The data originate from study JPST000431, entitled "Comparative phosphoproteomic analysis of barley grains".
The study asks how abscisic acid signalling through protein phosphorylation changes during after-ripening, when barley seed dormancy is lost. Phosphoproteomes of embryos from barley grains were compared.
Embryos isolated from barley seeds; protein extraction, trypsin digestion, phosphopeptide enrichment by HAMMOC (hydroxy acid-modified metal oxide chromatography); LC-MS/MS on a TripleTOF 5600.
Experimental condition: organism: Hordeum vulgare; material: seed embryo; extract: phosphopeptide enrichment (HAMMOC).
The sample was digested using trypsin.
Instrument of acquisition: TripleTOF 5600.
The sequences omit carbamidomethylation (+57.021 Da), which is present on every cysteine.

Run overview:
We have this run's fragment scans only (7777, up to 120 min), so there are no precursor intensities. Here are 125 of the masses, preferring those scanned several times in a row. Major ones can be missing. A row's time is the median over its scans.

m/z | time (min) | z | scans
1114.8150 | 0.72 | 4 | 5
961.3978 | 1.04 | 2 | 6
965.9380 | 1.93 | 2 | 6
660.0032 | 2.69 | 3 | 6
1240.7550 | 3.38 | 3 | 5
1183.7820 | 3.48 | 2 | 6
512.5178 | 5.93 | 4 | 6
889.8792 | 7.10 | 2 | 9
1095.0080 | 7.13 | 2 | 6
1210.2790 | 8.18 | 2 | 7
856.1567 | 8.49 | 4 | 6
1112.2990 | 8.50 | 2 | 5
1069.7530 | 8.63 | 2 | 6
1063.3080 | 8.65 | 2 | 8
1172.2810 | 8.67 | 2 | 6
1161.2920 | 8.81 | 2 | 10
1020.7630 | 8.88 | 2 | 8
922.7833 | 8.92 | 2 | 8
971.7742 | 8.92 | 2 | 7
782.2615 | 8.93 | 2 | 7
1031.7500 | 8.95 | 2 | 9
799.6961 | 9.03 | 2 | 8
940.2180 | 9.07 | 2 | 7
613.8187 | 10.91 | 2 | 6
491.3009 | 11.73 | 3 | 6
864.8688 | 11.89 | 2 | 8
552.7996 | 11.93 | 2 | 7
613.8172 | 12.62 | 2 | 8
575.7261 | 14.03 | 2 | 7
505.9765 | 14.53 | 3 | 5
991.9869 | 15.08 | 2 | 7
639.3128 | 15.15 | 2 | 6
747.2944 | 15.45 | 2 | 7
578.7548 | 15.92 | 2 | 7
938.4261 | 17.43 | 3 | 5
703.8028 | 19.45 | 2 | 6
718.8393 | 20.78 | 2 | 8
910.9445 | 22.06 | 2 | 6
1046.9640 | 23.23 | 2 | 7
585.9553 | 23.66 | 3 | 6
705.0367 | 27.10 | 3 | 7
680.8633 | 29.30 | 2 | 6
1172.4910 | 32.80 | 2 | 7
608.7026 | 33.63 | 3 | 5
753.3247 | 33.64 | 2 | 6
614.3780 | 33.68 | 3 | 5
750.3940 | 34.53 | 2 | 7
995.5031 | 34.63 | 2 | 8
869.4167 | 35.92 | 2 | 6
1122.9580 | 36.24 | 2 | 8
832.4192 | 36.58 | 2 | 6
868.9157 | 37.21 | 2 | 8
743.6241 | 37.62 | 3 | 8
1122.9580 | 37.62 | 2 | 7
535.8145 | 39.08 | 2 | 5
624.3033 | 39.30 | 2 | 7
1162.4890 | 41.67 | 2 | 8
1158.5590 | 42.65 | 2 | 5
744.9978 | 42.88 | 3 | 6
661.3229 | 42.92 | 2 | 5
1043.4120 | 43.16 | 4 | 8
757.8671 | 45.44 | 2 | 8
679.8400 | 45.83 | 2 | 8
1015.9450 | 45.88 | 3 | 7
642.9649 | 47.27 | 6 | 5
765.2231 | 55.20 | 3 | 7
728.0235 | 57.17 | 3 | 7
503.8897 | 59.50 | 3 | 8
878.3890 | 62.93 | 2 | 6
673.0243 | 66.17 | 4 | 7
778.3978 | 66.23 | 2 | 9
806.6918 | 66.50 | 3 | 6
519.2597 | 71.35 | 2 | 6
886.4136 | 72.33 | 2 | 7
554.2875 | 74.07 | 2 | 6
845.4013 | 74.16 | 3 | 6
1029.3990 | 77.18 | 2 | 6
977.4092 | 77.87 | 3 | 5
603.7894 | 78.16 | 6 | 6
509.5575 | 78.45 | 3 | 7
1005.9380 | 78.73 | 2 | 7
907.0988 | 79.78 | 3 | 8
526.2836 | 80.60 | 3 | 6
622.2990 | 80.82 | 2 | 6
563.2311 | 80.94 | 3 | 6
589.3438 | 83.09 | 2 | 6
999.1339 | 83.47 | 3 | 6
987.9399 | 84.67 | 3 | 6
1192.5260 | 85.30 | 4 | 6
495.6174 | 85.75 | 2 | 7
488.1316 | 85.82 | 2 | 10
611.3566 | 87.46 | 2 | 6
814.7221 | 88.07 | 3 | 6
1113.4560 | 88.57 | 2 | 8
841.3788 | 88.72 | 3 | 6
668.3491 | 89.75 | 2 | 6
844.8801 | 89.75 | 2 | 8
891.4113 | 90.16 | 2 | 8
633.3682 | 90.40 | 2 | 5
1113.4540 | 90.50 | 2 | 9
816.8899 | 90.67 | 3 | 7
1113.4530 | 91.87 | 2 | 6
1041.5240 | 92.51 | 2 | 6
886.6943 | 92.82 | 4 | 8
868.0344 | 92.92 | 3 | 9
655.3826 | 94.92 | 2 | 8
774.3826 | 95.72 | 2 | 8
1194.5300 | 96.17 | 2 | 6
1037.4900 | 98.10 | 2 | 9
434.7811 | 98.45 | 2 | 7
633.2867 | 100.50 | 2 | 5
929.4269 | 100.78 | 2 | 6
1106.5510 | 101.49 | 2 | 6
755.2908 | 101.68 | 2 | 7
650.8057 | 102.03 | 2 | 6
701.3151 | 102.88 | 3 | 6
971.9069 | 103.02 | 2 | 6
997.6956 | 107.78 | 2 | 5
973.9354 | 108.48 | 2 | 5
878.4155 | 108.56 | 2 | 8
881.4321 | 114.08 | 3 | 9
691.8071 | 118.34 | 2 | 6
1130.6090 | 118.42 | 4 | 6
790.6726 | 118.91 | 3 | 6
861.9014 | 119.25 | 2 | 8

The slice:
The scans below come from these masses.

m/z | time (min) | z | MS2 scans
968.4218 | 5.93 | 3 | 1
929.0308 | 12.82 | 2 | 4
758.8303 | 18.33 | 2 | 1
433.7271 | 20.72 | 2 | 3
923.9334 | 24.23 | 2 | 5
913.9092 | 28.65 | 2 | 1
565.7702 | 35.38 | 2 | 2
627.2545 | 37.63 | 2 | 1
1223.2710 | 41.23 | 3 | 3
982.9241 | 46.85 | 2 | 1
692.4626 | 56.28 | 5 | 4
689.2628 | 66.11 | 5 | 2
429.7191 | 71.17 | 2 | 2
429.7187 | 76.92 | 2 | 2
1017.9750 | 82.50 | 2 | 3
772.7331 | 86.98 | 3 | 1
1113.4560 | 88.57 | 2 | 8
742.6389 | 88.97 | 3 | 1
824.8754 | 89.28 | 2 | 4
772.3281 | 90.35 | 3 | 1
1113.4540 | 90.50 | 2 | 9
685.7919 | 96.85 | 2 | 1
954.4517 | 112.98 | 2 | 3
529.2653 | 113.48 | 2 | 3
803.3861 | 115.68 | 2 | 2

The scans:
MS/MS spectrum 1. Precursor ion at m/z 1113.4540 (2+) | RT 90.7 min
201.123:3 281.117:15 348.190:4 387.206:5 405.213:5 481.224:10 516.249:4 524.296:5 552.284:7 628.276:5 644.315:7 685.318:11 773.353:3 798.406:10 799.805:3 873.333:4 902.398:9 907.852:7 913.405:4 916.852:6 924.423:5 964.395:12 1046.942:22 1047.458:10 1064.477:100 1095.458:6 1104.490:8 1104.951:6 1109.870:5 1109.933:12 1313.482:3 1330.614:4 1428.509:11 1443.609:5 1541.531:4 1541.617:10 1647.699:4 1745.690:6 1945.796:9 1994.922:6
Suggested sequence: KEEEKEES(+79.97)EDDLGFSLFD
Confidence: 99%
Marked peaks: 201.123: int(SL), 281.117: y2, 348.190: int(FSL), 405.213: int(LGFS), 481.224: y4, 644.315: b5, 685.318: y6, 773.353: b6, 798.406: y7, 799.805: b13(2+), 873.333: b14(2+), 902.398: b7, 907.852: b15-18(2+), 916.852: b15(2+), 924.423: b16-98(2+), 964.395: b16-18(2+), 1046.942: b17(2+), 1064.477: p-98(2+), 1104.951: p-17(2+), 1313.482: b10, 1428.509: b11, 1443.609: b12-98, 1541.617: b12, 1647.699: b14-98, 1745.690: b14, 1945.796: b16, 1994.922: b17-98

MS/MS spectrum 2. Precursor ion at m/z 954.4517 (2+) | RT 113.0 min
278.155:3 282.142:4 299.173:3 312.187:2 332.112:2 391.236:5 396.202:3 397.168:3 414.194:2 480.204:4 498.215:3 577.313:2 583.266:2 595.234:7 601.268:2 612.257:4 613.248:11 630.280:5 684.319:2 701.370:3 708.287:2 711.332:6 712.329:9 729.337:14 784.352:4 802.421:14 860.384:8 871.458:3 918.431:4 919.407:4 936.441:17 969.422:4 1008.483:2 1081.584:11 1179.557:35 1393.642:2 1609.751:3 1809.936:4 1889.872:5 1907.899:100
Suggested sequence: QGLDTDVPLS(+79.97)PQWLMK
Confidence: 99%
Marked peaks: 278.155: y2, 282.142: b3-17, 299.173: b3, 391.236: y3, 397.168: b4-17, 414.194: b4, 498.215: b5-17, 577.313: y4, 612.257: b6-18, 613.248: b6-17, 630.280: b6, 711.332: b7-18, 712.329: b7-17, 729.337: b7, 802.421: y6, 871.458: y7-98, 969.422: y7, 1008.483: b10-98, 1081.584: y9-98, 1179.557: y9, 1393.642: y11, 1609.751: y13, 1907.899: p

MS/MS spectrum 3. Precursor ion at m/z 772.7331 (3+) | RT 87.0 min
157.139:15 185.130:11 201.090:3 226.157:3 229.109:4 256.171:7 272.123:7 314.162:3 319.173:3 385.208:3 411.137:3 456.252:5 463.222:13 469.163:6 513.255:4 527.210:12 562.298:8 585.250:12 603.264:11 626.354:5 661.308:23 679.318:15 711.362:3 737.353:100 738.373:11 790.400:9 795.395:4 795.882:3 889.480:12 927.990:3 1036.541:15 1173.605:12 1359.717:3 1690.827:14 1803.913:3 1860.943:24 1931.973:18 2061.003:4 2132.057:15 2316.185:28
Suggested sequence: ALAEAGLTTESVHFVEVVGSGSR
Confidence: 99%
Marked peaks: 185.130: b2, 256.171: b3, 272.123: int(AEA), 319.173: y3, 385.208: b4, 456.252: b5, 463.222: y5, 562.298: y6, 626.354: b7, 711.362: y21(3+), 790.400: y8, 795.395: y15(2+), 889.480: y9, 1036.541: y10, 1173.605: y11, 1359.717: y13, 1690.827: y16, 1803.913: y17, 1860.943: y18, 1931.973: y19, 2061.003: y20, 2132.057: y21, 2316.185: p

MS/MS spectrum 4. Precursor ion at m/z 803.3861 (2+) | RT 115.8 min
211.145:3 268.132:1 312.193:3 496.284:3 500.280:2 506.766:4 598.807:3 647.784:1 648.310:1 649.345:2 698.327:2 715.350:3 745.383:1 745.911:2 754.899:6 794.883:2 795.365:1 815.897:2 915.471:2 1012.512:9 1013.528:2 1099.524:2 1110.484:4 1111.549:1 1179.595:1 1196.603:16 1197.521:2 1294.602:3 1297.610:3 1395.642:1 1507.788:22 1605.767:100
Suggested sequence: LPTPSPSLSQQQS(+79.97)R
Confidence: 50%
Could also be: LPTPSPSLS(+79.97)QQQSR, probability 30%; LPTPSPS(+79.97)LSQQQSR, probability 10%
Marked peaks for the leading candidate: 211.145: b2, 312.193: b3, 496.284: b5, 506.766: y9-98(2+), 598.807: y11-98(2+), 647.784: y11(2+), 698.327: y12(2+), 715.350: y6-98, 794.883: p-17(2+), 915.471: y8-98, 1012.512: y9-98, 1110.484: y9, 1196.603: y11-98, 1197.521: y10, 1294.602: y11, 1395.642: y12, 1605.767: p

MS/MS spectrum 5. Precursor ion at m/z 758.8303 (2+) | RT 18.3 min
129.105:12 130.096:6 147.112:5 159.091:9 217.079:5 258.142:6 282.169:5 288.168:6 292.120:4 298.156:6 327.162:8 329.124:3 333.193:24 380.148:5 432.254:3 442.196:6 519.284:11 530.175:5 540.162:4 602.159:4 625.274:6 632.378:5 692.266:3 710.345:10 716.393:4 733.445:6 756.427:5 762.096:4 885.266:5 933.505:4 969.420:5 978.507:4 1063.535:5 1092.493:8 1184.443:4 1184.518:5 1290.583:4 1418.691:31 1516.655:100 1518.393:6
Suggested sequence: KES(+79.97)DDETLSVWK
Confidence: 98%
Marked peaks: 147.112: y1, 159.091: immonium W, 258.142: b2, 327.162: b3-98, 333.193: y2, 432.254: y3, 442.196: b4-98, 519.284: y4, 540.162: b4, 632.378: y5, 716.393: y6-17, 885.266: b7, 1092.493: y9, 1184.443: b10, 1290.583: y11-98

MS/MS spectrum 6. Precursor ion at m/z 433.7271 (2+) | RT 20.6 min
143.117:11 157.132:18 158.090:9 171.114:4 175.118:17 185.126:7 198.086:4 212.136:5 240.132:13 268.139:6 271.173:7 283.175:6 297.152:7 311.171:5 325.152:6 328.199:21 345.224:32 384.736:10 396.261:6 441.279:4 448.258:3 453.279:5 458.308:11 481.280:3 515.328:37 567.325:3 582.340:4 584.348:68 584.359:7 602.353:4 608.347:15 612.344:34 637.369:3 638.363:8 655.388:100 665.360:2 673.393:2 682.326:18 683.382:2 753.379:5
Suggested sequence: LAS(+79.97)GLGLR
Confidence: 99%
Marked peaks: 157.132: a2, 158.090: y1-17, 175.118: y1, 185.126: b2, 271.173: y2-17, 311.171: b4-98, 328.199: y3-17, 345.224: y3, 384.736: p-98(2+), 441.279: y4-17, 458.308: y4, 481.280: b6-98, 515.328: y5, 584.348: y6-98, 655.388: y7-98, 682.326: y6

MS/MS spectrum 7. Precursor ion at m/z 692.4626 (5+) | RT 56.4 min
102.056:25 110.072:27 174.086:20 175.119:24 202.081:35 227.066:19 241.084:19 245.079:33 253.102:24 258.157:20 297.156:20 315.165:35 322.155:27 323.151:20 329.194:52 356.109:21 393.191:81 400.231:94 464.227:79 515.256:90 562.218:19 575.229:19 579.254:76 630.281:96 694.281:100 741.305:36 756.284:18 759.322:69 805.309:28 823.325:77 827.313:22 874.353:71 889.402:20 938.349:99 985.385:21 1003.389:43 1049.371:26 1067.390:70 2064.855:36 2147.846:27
Suggested sequence: NSIAGHGHDHDHGQDTGGS(+79.97)NSTEEDEDDAAM(+15.99)R
Confidence: 30%
Could also be: NSIAGHGHDHDHGQDTGGSNS(+79.97)TEEDEDDAAM(+15.99)R, probability 30%; NSIAGHGHDHDHGQDT(+79.97)GGSNSTEEDEDDAAM(+15.99)R, probability 20%; NSIAGHGHDHDHGQDTGGSNST(+79.97)EEDEDDAAM(+15.99)R, probability 10%
Marked peaks for the leading candidate: 110.072: immonium H, 174.086: a2, 175.119: y1, 202.081: b2, 258.157: y2-64, 297.156: b3-18, 315.165: b3, 322.155: y2, 329.194: y3-64, 393.191: y3, 400.231: y4-64, 464.227: y4, 515.256: y5-64, 579.254: y5, 630.281: y6-64, 694.281: y6, 759.322: y7-64, 805.309: y7-18, 823.325: y7, 874.353: y8-64, 938.349: y8, 1003.389: y9-64, 1049.371: y9-18, 1067.390: y9

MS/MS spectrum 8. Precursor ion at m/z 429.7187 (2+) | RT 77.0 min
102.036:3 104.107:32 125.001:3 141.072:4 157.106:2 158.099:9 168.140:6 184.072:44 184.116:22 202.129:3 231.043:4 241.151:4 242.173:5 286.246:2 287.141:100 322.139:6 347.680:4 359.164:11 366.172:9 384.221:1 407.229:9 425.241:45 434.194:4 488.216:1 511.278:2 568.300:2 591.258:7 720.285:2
Suggested sequence: (-17.03)-QLISDSGR
Confidence: 60%
Marked peaks: 407.229: b4-18, 425.241: b4, 434.194: y4

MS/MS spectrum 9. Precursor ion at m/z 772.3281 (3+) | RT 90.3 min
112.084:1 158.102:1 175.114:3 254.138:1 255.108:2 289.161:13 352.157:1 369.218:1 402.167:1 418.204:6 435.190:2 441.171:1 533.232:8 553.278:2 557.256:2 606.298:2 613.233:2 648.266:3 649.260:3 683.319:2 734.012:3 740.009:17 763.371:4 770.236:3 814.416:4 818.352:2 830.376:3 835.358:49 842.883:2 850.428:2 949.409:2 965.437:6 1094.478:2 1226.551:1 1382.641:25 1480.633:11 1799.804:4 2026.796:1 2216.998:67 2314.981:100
Suggested sequence: VGEDRYDPNANRLS(+79.97)DDENR
Confidence: 90%
Marked peaks: 289.161: y2, 352.157: b6-17(2+), 418.204: y3, 533.232: y4, 648.266: y5, 830.376: y7-98, 835.358: b7, 842.883: b15-98(2+), 949.409: y15-17(2+), 1382.641: y12-98, 1480.633: y12, 1799.804: b16-98, 2026.796: b17, 2314.981: p

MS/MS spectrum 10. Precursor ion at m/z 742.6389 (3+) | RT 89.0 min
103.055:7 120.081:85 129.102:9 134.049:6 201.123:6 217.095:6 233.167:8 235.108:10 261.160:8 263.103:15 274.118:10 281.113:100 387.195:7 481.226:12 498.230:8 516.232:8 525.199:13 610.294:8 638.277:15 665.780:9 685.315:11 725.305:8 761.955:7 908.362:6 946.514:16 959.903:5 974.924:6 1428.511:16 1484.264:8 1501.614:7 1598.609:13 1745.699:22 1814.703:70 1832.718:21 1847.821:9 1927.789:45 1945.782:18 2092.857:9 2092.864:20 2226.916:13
Same neutral mass as scan 1, at another charge, but 2 min earlier. Shared peaks include scan 1's b11, b14, b16, y2, y4 and y6.
Suggested sequence: KEEEKEES(+79.97)EDDLGFSLFD
Confidence: 90%
Marked peaks: 120.081: immonium F, 201.123: int(SL), 217.095: int(FS-18), 233.167: int(LF-28), 235.108: int(FS), 261.160: int(LF), 263.103: y2-18, 281.113: y2, 481.226: y4, 516.232: b4, 610.294: y5-18, 665.780: b11-98(2+), 685.315: y6, 908.362: b15-17(2+), 1428.511: b11, 1598.609: b13, 1745.699: b14, 1814.703: b15-18, 1832.718: b15, 1847.821: b16-98, 1927.789: b16-18, 1945.782: b16, 2092.864: b17

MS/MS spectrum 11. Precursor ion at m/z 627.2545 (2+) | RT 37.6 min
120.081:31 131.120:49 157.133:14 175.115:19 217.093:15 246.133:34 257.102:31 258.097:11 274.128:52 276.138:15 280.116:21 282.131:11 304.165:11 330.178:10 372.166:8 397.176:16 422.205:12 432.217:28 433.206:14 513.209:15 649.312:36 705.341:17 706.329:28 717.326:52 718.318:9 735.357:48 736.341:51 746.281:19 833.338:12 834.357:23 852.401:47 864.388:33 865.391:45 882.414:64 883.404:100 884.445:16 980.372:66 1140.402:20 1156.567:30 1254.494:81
Suggested sequence: LCFSS(+79.97)FQER
Confidence: 90%
Could also be: LCFS(+79.97)SFQER, probability 10%
Marked peaks for the leading candidate: 120.081: immonium F, 175.115: y1, 304.165: y2, 432.217: y3, 746.281: y5, 882.414: y7-98, 980.372: y7, 1140.402: y8

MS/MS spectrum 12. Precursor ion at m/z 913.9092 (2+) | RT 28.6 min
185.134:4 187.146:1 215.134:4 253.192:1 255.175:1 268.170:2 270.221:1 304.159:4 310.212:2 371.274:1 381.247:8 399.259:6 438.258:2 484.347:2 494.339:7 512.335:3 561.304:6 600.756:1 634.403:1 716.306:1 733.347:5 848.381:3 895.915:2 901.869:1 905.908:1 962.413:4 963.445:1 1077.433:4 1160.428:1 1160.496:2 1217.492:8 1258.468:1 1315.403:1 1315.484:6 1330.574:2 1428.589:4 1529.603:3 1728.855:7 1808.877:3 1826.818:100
Suggested sequence: LAITIGT(+79.97)DNDGDGTVER
Confidence: 99%
Marked peaks: 270.221: a3, 304.159: y2, 381.247: b4-18, 399.259: b4, 484.347: a5, 494.339: b5-18, 512.335: b5, 561.304: y5, 733.347: y7, 848.381: y8, 962.413: y9, 1077.433: y10, 1160.496: y11-98, 1217.492: y12-98, 1258.468: y11, 1315.484: y12, 1330.574: y13-98, 1428.589: y13, 1529.603: y14, 1826.818: p

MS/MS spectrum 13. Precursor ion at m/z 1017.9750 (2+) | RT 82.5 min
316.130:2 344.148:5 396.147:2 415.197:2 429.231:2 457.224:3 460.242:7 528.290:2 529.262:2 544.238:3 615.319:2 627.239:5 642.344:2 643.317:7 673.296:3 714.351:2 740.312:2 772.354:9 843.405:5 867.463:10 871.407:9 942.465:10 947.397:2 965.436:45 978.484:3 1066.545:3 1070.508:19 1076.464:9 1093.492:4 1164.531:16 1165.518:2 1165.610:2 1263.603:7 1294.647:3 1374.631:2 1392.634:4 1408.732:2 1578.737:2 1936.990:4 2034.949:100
Suggested sequence: VEDLWEVAQPQLS(+79.97)PSEK
Confidence: 98%
Marked peaks: 316.130: int(WE), 344.148: b3, 415.197: int(DLW), 457.224: b4, 460.242: y4, 529.262: y5-98, 544.238: int(EDLW), 615.319: a5, 627.239: y5, 642.344: y6-98, 643.317: b5, 740.312: y6, 772.354: b6, 867.463: y8-98, 871.407: b7, 942.465: b8, 965.436: y8, 1066.545: y10-98, 1070.508: b9, 1076.464: y9-17, 1093.492: y9, 1164.531: y10, 1165.610: y11-98, 1263.603: y11, 1294.647: y12-98, 1374.631: y12-18, 1392.634: y12, 1408.732: b12, 1578.737: y13, 2034.949: p

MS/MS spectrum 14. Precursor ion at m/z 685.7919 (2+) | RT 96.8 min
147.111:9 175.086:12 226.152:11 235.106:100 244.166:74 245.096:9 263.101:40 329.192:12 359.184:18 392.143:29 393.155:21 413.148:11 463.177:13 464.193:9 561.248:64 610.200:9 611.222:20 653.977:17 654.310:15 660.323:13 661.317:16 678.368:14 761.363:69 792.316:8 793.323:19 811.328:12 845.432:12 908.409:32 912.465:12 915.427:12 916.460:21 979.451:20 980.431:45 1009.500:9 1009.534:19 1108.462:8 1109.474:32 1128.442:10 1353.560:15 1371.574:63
Suggested sequence: DFEAM(+15.99)TVSDDPK
Confidence: 99%
Marked peaks: 147.111: y1, 226.152: y2-18, 235.106: a2, 244.166: y2, 245.096: b2-18, 263.101: b2, 359.184: y3, 392.143: b3, 463.177: b4, 561.248: y5, 660.323: y6, 761.363: y7, 792.316: b7-18, 908.409: y8, 979.451: y9, 1108.462: y10

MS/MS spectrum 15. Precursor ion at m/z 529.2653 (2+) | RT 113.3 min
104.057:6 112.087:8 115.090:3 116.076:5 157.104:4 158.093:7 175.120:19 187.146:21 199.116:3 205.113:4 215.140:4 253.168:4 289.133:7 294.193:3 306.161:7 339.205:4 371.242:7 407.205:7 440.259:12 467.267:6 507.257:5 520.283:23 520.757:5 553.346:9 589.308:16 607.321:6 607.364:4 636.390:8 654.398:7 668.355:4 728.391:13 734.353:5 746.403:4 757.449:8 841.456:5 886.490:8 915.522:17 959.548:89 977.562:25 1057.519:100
Suggested sequence: TLRS(+79.97)LTMR
Confidence: 95%
Marked peaks: 112.087: immonium R-17, 158.093: y1-17, 175.120: y1, 187.146: a2, 215.140: b2, 289.133: y2-17, 306.161: y2, 371.242: b3, 407.205: y3, 440.259: b4-98, 520.757: p-17(2+), 553.346: b5-98, 654.398: b6-98

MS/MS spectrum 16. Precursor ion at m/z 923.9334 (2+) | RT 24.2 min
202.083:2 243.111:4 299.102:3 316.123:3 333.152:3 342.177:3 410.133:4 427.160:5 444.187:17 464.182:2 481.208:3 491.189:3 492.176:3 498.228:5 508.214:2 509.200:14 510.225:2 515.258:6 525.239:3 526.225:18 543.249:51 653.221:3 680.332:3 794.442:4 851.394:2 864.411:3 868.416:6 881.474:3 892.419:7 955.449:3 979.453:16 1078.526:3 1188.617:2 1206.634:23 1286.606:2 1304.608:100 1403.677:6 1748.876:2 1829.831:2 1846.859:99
Suggested sequence: SNNQVPEVSPDLGS(+79.97)PVK
Confidence: 99%
Marked peaks: 202.083: b2, 243.111: int(NQ), 299.102: b3-17, 316.123: b3, 342.177: int(NQV), 427.160: b4-17, 444.187: b4, 510.225: y4, 515.258: a5, 525.239: b5-18, 526.225: b5-17, 543.249: b5, 680.332: y6, 794.442: y8-98, 851.394: b8-17, 868.416: b8, 881.474: y9-98, 892.419: y8, 955.449: b9, 979.453: y9, 1078.526: y10, 1206.634: y12-98, 1286.606: y12-18, 1304.608: y12, 1403.677: y13, 1846.859: p

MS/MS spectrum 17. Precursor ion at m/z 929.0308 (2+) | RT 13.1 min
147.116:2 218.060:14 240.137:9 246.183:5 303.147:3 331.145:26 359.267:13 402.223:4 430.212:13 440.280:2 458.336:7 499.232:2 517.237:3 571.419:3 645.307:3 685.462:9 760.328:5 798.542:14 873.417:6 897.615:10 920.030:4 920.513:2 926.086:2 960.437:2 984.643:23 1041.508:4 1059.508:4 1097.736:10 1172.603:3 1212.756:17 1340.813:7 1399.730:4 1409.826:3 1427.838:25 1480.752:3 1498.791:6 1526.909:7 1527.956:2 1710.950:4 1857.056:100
Suggested sequence: GCIVSQDLSVINLVIVK
Confidence: 99%
Marked peaks: 218.060: b2, 246.183: y2, 303.147: a3, 331.145: b3, 359.267: y3, 430.212: b4, 458.336: y4, 499.232: b5-18, 517.237: b5, 571.419: y5, 645.307: b6, 685.462: y6, 760.328: b7, 798.542: y7, 873.417: b8, 897.615: y8, 920.030: p-18(2+), 920.513: p-17(2+), 960.437: b9, 984.643: y9, 1041.508: b10-18, 1059.508: b10, 1097.736: y10, 1172.603: b11, 1212.756: y11, 1340.813: y12, 1399.730: b13, 1409.826: y13-18, 1427.838: y13, 1498.791: b14, 1526.909: y14, 1710.950: b16, 1857.056: p

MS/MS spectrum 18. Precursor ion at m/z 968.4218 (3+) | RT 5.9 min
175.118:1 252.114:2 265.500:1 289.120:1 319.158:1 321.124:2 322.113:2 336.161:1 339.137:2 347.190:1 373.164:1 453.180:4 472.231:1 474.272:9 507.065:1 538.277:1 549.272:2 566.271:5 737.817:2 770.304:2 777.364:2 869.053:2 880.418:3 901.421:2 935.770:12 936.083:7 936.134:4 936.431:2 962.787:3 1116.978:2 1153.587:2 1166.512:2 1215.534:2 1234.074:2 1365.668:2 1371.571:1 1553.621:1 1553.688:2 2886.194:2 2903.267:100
Suggested sequence: SNHNLSQVSEGVLS(+79.97)GDENHTEDTPTR
Confidence: 80%
Could also be: SNHNLSQVSEGVLSGDENHT(+79.97)EDTPTR, probability 5%
Marked peaks for the leading candidate: 175.118: y1, 321.124: b3-18, 322.113: b3-17, 339.137: b3, 453.180: b4, 474.272: y4, 566.271: b5, 880.418: b8, 935.770: p-98(3+), 1116.978: y20-18(2+), 1166.512: b22-98(2+), 1234.074: y23-98(2+), 1365.668: b13, 1371.571: y12, 1553.688: y14-98

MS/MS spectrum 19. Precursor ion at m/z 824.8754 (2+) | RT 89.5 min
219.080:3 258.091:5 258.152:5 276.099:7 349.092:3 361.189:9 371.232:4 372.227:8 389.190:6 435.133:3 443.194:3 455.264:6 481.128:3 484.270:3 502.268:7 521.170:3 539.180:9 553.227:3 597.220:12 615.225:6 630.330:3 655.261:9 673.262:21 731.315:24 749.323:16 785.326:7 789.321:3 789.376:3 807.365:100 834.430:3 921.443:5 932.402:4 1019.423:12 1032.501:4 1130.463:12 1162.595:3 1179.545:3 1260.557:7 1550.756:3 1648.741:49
Suggested sequence: MSGLLQSFTMT(+79.97)PQK
Confidence: 95%
Marked peaks: 219.080: b2, 258.091: b3-18, 276.099: b3, 361.189: a4, 371.232: int(SGLL), 372.227: y3, 389.190: b4, 455.264: y4-98, 502.268: b5, 630.330: b6, 785.326: y6, 834.430: y7-98, 921.443: y8-98, 932.402: y7, 1019.423: y8, 1130.463: y9-17, 1162.595: y10-98, 1179.545: b11-98, 1260.557: y10, 1648.741: p

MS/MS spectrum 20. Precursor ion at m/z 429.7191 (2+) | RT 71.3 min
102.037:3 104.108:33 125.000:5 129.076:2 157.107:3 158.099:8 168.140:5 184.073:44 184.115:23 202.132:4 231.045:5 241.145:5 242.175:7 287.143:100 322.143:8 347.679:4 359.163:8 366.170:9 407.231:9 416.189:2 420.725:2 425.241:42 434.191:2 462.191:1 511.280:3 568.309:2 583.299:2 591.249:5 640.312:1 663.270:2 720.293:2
Suggested sequence: (-17.03)-QLISDSGR
Confidence: 60%
Marked peaks: 157.107: y1-18, 407.231: b4-18, 416.189: y4-18, 425.241: b4, 434.191: y4

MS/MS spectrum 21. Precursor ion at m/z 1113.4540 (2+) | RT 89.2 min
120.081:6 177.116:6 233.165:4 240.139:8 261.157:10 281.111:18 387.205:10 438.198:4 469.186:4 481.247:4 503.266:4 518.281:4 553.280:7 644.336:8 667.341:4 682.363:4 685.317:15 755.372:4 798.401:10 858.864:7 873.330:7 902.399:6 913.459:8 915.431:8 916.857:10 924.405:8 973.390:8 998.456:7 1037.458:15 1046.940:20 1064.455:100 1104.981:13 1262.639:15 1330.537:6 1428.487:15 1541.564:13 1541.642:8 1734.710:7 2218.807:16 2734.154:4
Same precursor as scan 1. Shared peaks include that scan's b7, b11, b14(2+), b15(2+), b17(2+), y2, y6 and y7.
Suggested sequence: KEEEKEES(+79.97)EDDLGFSLFD
Confidence: 90%
Marked peaks: 120.081: immonium F, 233.165: int(LF-28), 240.139: b2-18, 261.157: int(LF), 281.111: y2, 644.336: b5, 685.317: y6, 755.372: b6-18, 798.401: y7, 873.330: b14(2+), 902.399: b7, 916.857: b15(2+), 924.405: b16-98(2+), 973.390: b16(2+), 1046.940: b17(2+), 1064.455: p-98(2+), 1330.537: b11-98, 1428.487: b11, 1541.564: b12, 1734.710: b15-98

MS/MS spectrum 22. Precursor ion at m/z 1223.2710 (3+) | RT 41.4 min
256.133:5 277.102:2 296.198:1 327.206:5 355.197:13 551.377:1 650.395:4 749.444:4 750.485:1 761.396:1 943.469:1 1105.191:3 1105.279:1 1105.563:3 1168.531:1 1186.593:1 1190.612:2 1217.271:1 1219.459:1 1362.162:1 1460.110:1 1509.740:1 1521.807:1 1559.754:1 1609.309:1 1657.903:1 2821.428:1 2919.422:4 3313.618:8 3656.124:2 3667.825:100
Suggested sequence: SPAVPVVVPVS(+79.97)PSPEVQPAGGDGAPKPQPEEQQQGK
Confidence: 30%
Could also be: SPAVPVVVPVSPS(+79.97)PEVQPAGGDGAPKPQPEEQQQGK, probability 25%
Marked peaks for the leading candidate: 256.133: b3, 296.198: int(VPV), 327.206: a4, 355.197: b4, 650.395: b7, 761.396: y14(2+), 943.469: y8, 1186.593: y23(2+), 1190.612: p-98(3+), 1217.271: p-18(3+), 1362.162: y26(2+), 1509.740: y29(2+), 1521.807: y14, 1657.903: y33-98(2+), 2821.428: y28-98, 2919.422: y28, 3313.618: y32, 3667.825: p

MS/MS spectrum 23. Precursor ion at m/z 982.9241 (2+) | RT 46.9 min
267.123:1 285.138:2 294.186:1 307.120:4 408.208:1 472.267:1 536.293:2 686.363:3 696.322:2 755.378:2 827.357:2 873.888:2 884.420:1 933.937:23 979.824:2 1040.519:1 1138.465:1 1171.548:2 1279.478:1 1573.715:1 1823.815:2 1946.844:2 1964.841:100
Suggested sequence: AFPRVDS(+79.97)EGVMCGANFK
Confidence: 99%
Marked peaks: 294.186: y2, 472.267: b4, 536.293: y5, 686.363: b6, 696.322: y6, 755.378: b7-98, 827.357: y7, 884.420: b8-98, 933.937: p-98(2+), 1040.519: b10-98, 1171.548: b11-98, 1279.478: y11, 1573.715: b15-98, 1964.841: p

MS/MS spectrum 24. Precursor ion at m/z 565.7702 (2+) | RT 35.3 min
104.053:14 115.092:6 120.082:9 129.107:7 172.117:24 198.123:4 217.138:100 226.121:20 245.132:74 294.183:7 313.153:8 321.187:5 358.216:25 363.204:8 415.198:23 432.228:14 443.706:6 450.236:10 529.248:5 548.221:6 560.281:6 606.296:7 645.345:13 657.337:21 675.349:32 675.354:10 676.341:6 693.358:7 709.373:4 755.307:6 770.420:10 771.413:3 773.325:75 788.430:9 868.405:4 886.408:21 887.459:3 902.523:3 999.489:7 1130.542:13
Suggested sequence: MLLPQSS(+79.97)FK
Confidence: 90%
Could also be: MLLPQS(+79.97)SFK, probability 10%
Marked peaks for the leading candidate: 104.053: immonium M, 120.082: immonium F, 198.123: int(PQ-28), 217.138: a2, 226.121: int(PQ), 245.132: b2, 294.183: y2, 313.153: int(PQS), 358.216: b3, 363.204: y3-98, 443.706: y7(2+), 450.236: y4-98, 548.221: y4, 675.349: y6-98, 755.307: y6-18, 773.325: y6, 788.430: y7-98, 868.405: y7-18, 886.408: y7, 999.489: y8

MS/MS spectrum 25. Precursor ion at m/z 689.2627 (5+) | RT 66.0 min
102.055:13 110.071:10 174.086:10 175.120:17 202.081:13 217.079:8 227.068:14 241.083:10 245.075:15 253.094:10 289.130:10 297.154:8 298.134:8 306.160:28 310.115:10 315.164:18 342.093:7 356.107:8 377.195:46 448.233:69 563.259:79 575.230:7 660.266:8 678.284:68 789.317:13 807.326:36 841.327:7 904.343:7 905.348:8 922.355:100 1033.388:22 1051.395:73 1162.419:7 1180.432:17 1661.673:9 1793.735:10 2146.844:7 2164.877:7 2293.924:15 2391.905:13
Suggested sequence: NSIAGHGHDHDHGQDTGGS(+79.97)NSTEEDEDDAAMR
Confidence: 40%
Could also be: NSIAGHGHDHDHGQDTGGSNS(+79.97)TEEDEDDAAMR, probability 25%; NSIAGHGHDHDHGQDT(+79.97)GGSNSTEEDEDDAAMR, probability 20%; NSIAGHGHDHDHGQDTGGSNST(+79.97)EEDEDDAAMR, probability 5%
Marked peaks for the leading candidate: 102.055: immonium E, 110.071: immonium H, 174.086: a2, 175.120: y1, 202.081: b2, 217.079: int(DT), 245.075: int(ED), 253.094: int(HD), 289.130: y2-17, 297.154: b3-18, 306.160: y2, 310.115: int(GHD), 315.164: b3, 377.195: y3, 448.233: y4, 563.259: y5, 660.266: y6-18, 678.284: y6, 789.317: y7-18, 807.326: y7, 904.343: y8-18, 905.348: y8-18 isotope, 922.355: y8, 1033.388: y9-18, 1051.395: y9, 1162.419: y10-18, 1180.432: y10, 1661.673: b16-18, 1793.735: b18, 2164.877: b22-98, 2293.924: b23-98, 2391.905: b23

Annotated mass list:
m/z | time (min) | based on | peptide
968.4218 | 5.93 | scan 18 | SNHNLSQVSEGVLS(+79.97)GDENHTEDTPTR (site uncertain)
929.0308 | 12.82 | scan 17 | GCIVSQDLSVINLVIVK
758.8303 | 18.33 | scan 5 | KES(+79.97)DDETLSVWK
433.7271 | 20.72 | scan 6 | LAS(+79.97)GLGLR
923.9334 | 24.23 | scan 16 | SNNQVPEVSPDLGS(+79.97)PVK
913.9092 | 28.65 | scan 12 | LAITIGT(+79.97)DNDGDGTVER
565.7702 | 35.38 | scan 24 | MLLPQSS(+79.97)FK (site uncertain)
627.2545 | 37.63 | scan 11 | LCFSS(+79.97)FQER (site uncertain)
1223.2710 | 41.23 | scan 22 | SPAVPVVVPVS(+79.97)PSPEVQPAGGDGAPKPQPEEQQQGK (only a guess)
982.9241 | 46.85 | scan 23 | AFPRVDS(+79.97)EGVMCGANFK
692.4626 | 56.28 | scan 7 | NSIAGHGHDHDHGQDTGGS(+79.97)NSTEEDEDDAAM(+15.99)R (site uncertain)
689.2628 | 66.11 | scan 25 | NSIAGHGHDHDHGQDTGGS(+79.97)NSTEEDEDDAAMR (site uncertain)
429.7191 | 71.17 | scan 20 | (-17.03)-QLISDSGR (uncertain)
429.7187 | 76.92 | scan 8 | (-17.03)-QLISDSGR (uncertain)
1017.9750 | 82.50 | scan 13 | VEDLWEVAQPQLS(+79.97)PSEK
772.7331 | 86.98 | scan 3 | ALAEAGLTTESVHFVEVVGSGSR
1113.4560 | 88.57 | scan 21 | KEEEKEES(+79.97)EDDLGFSLFD
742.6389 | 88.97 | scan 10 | KEEEKEES(+79.97)EDDLGFSLFD
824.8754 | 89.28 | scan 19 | MSGLLQSFTMT(+79.97)PQK
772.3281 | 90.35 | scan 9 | VGEDRYDPNANRLS(+79.97)DDENR
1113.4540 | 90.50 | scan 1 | KEEEKEES(+79.97)EDDLGFSLFD
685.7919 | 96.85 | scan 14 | DFEAM(+15.99)TVSDDPK
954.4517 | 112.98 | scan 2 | QGLDTDVPLS(+79.97)PQWLMK
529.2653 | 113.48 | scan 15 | TLRS(+79.97)LTMR
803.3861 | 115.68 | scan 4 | LPTPSPSLSQQQS(+79.97)R (site uncertain)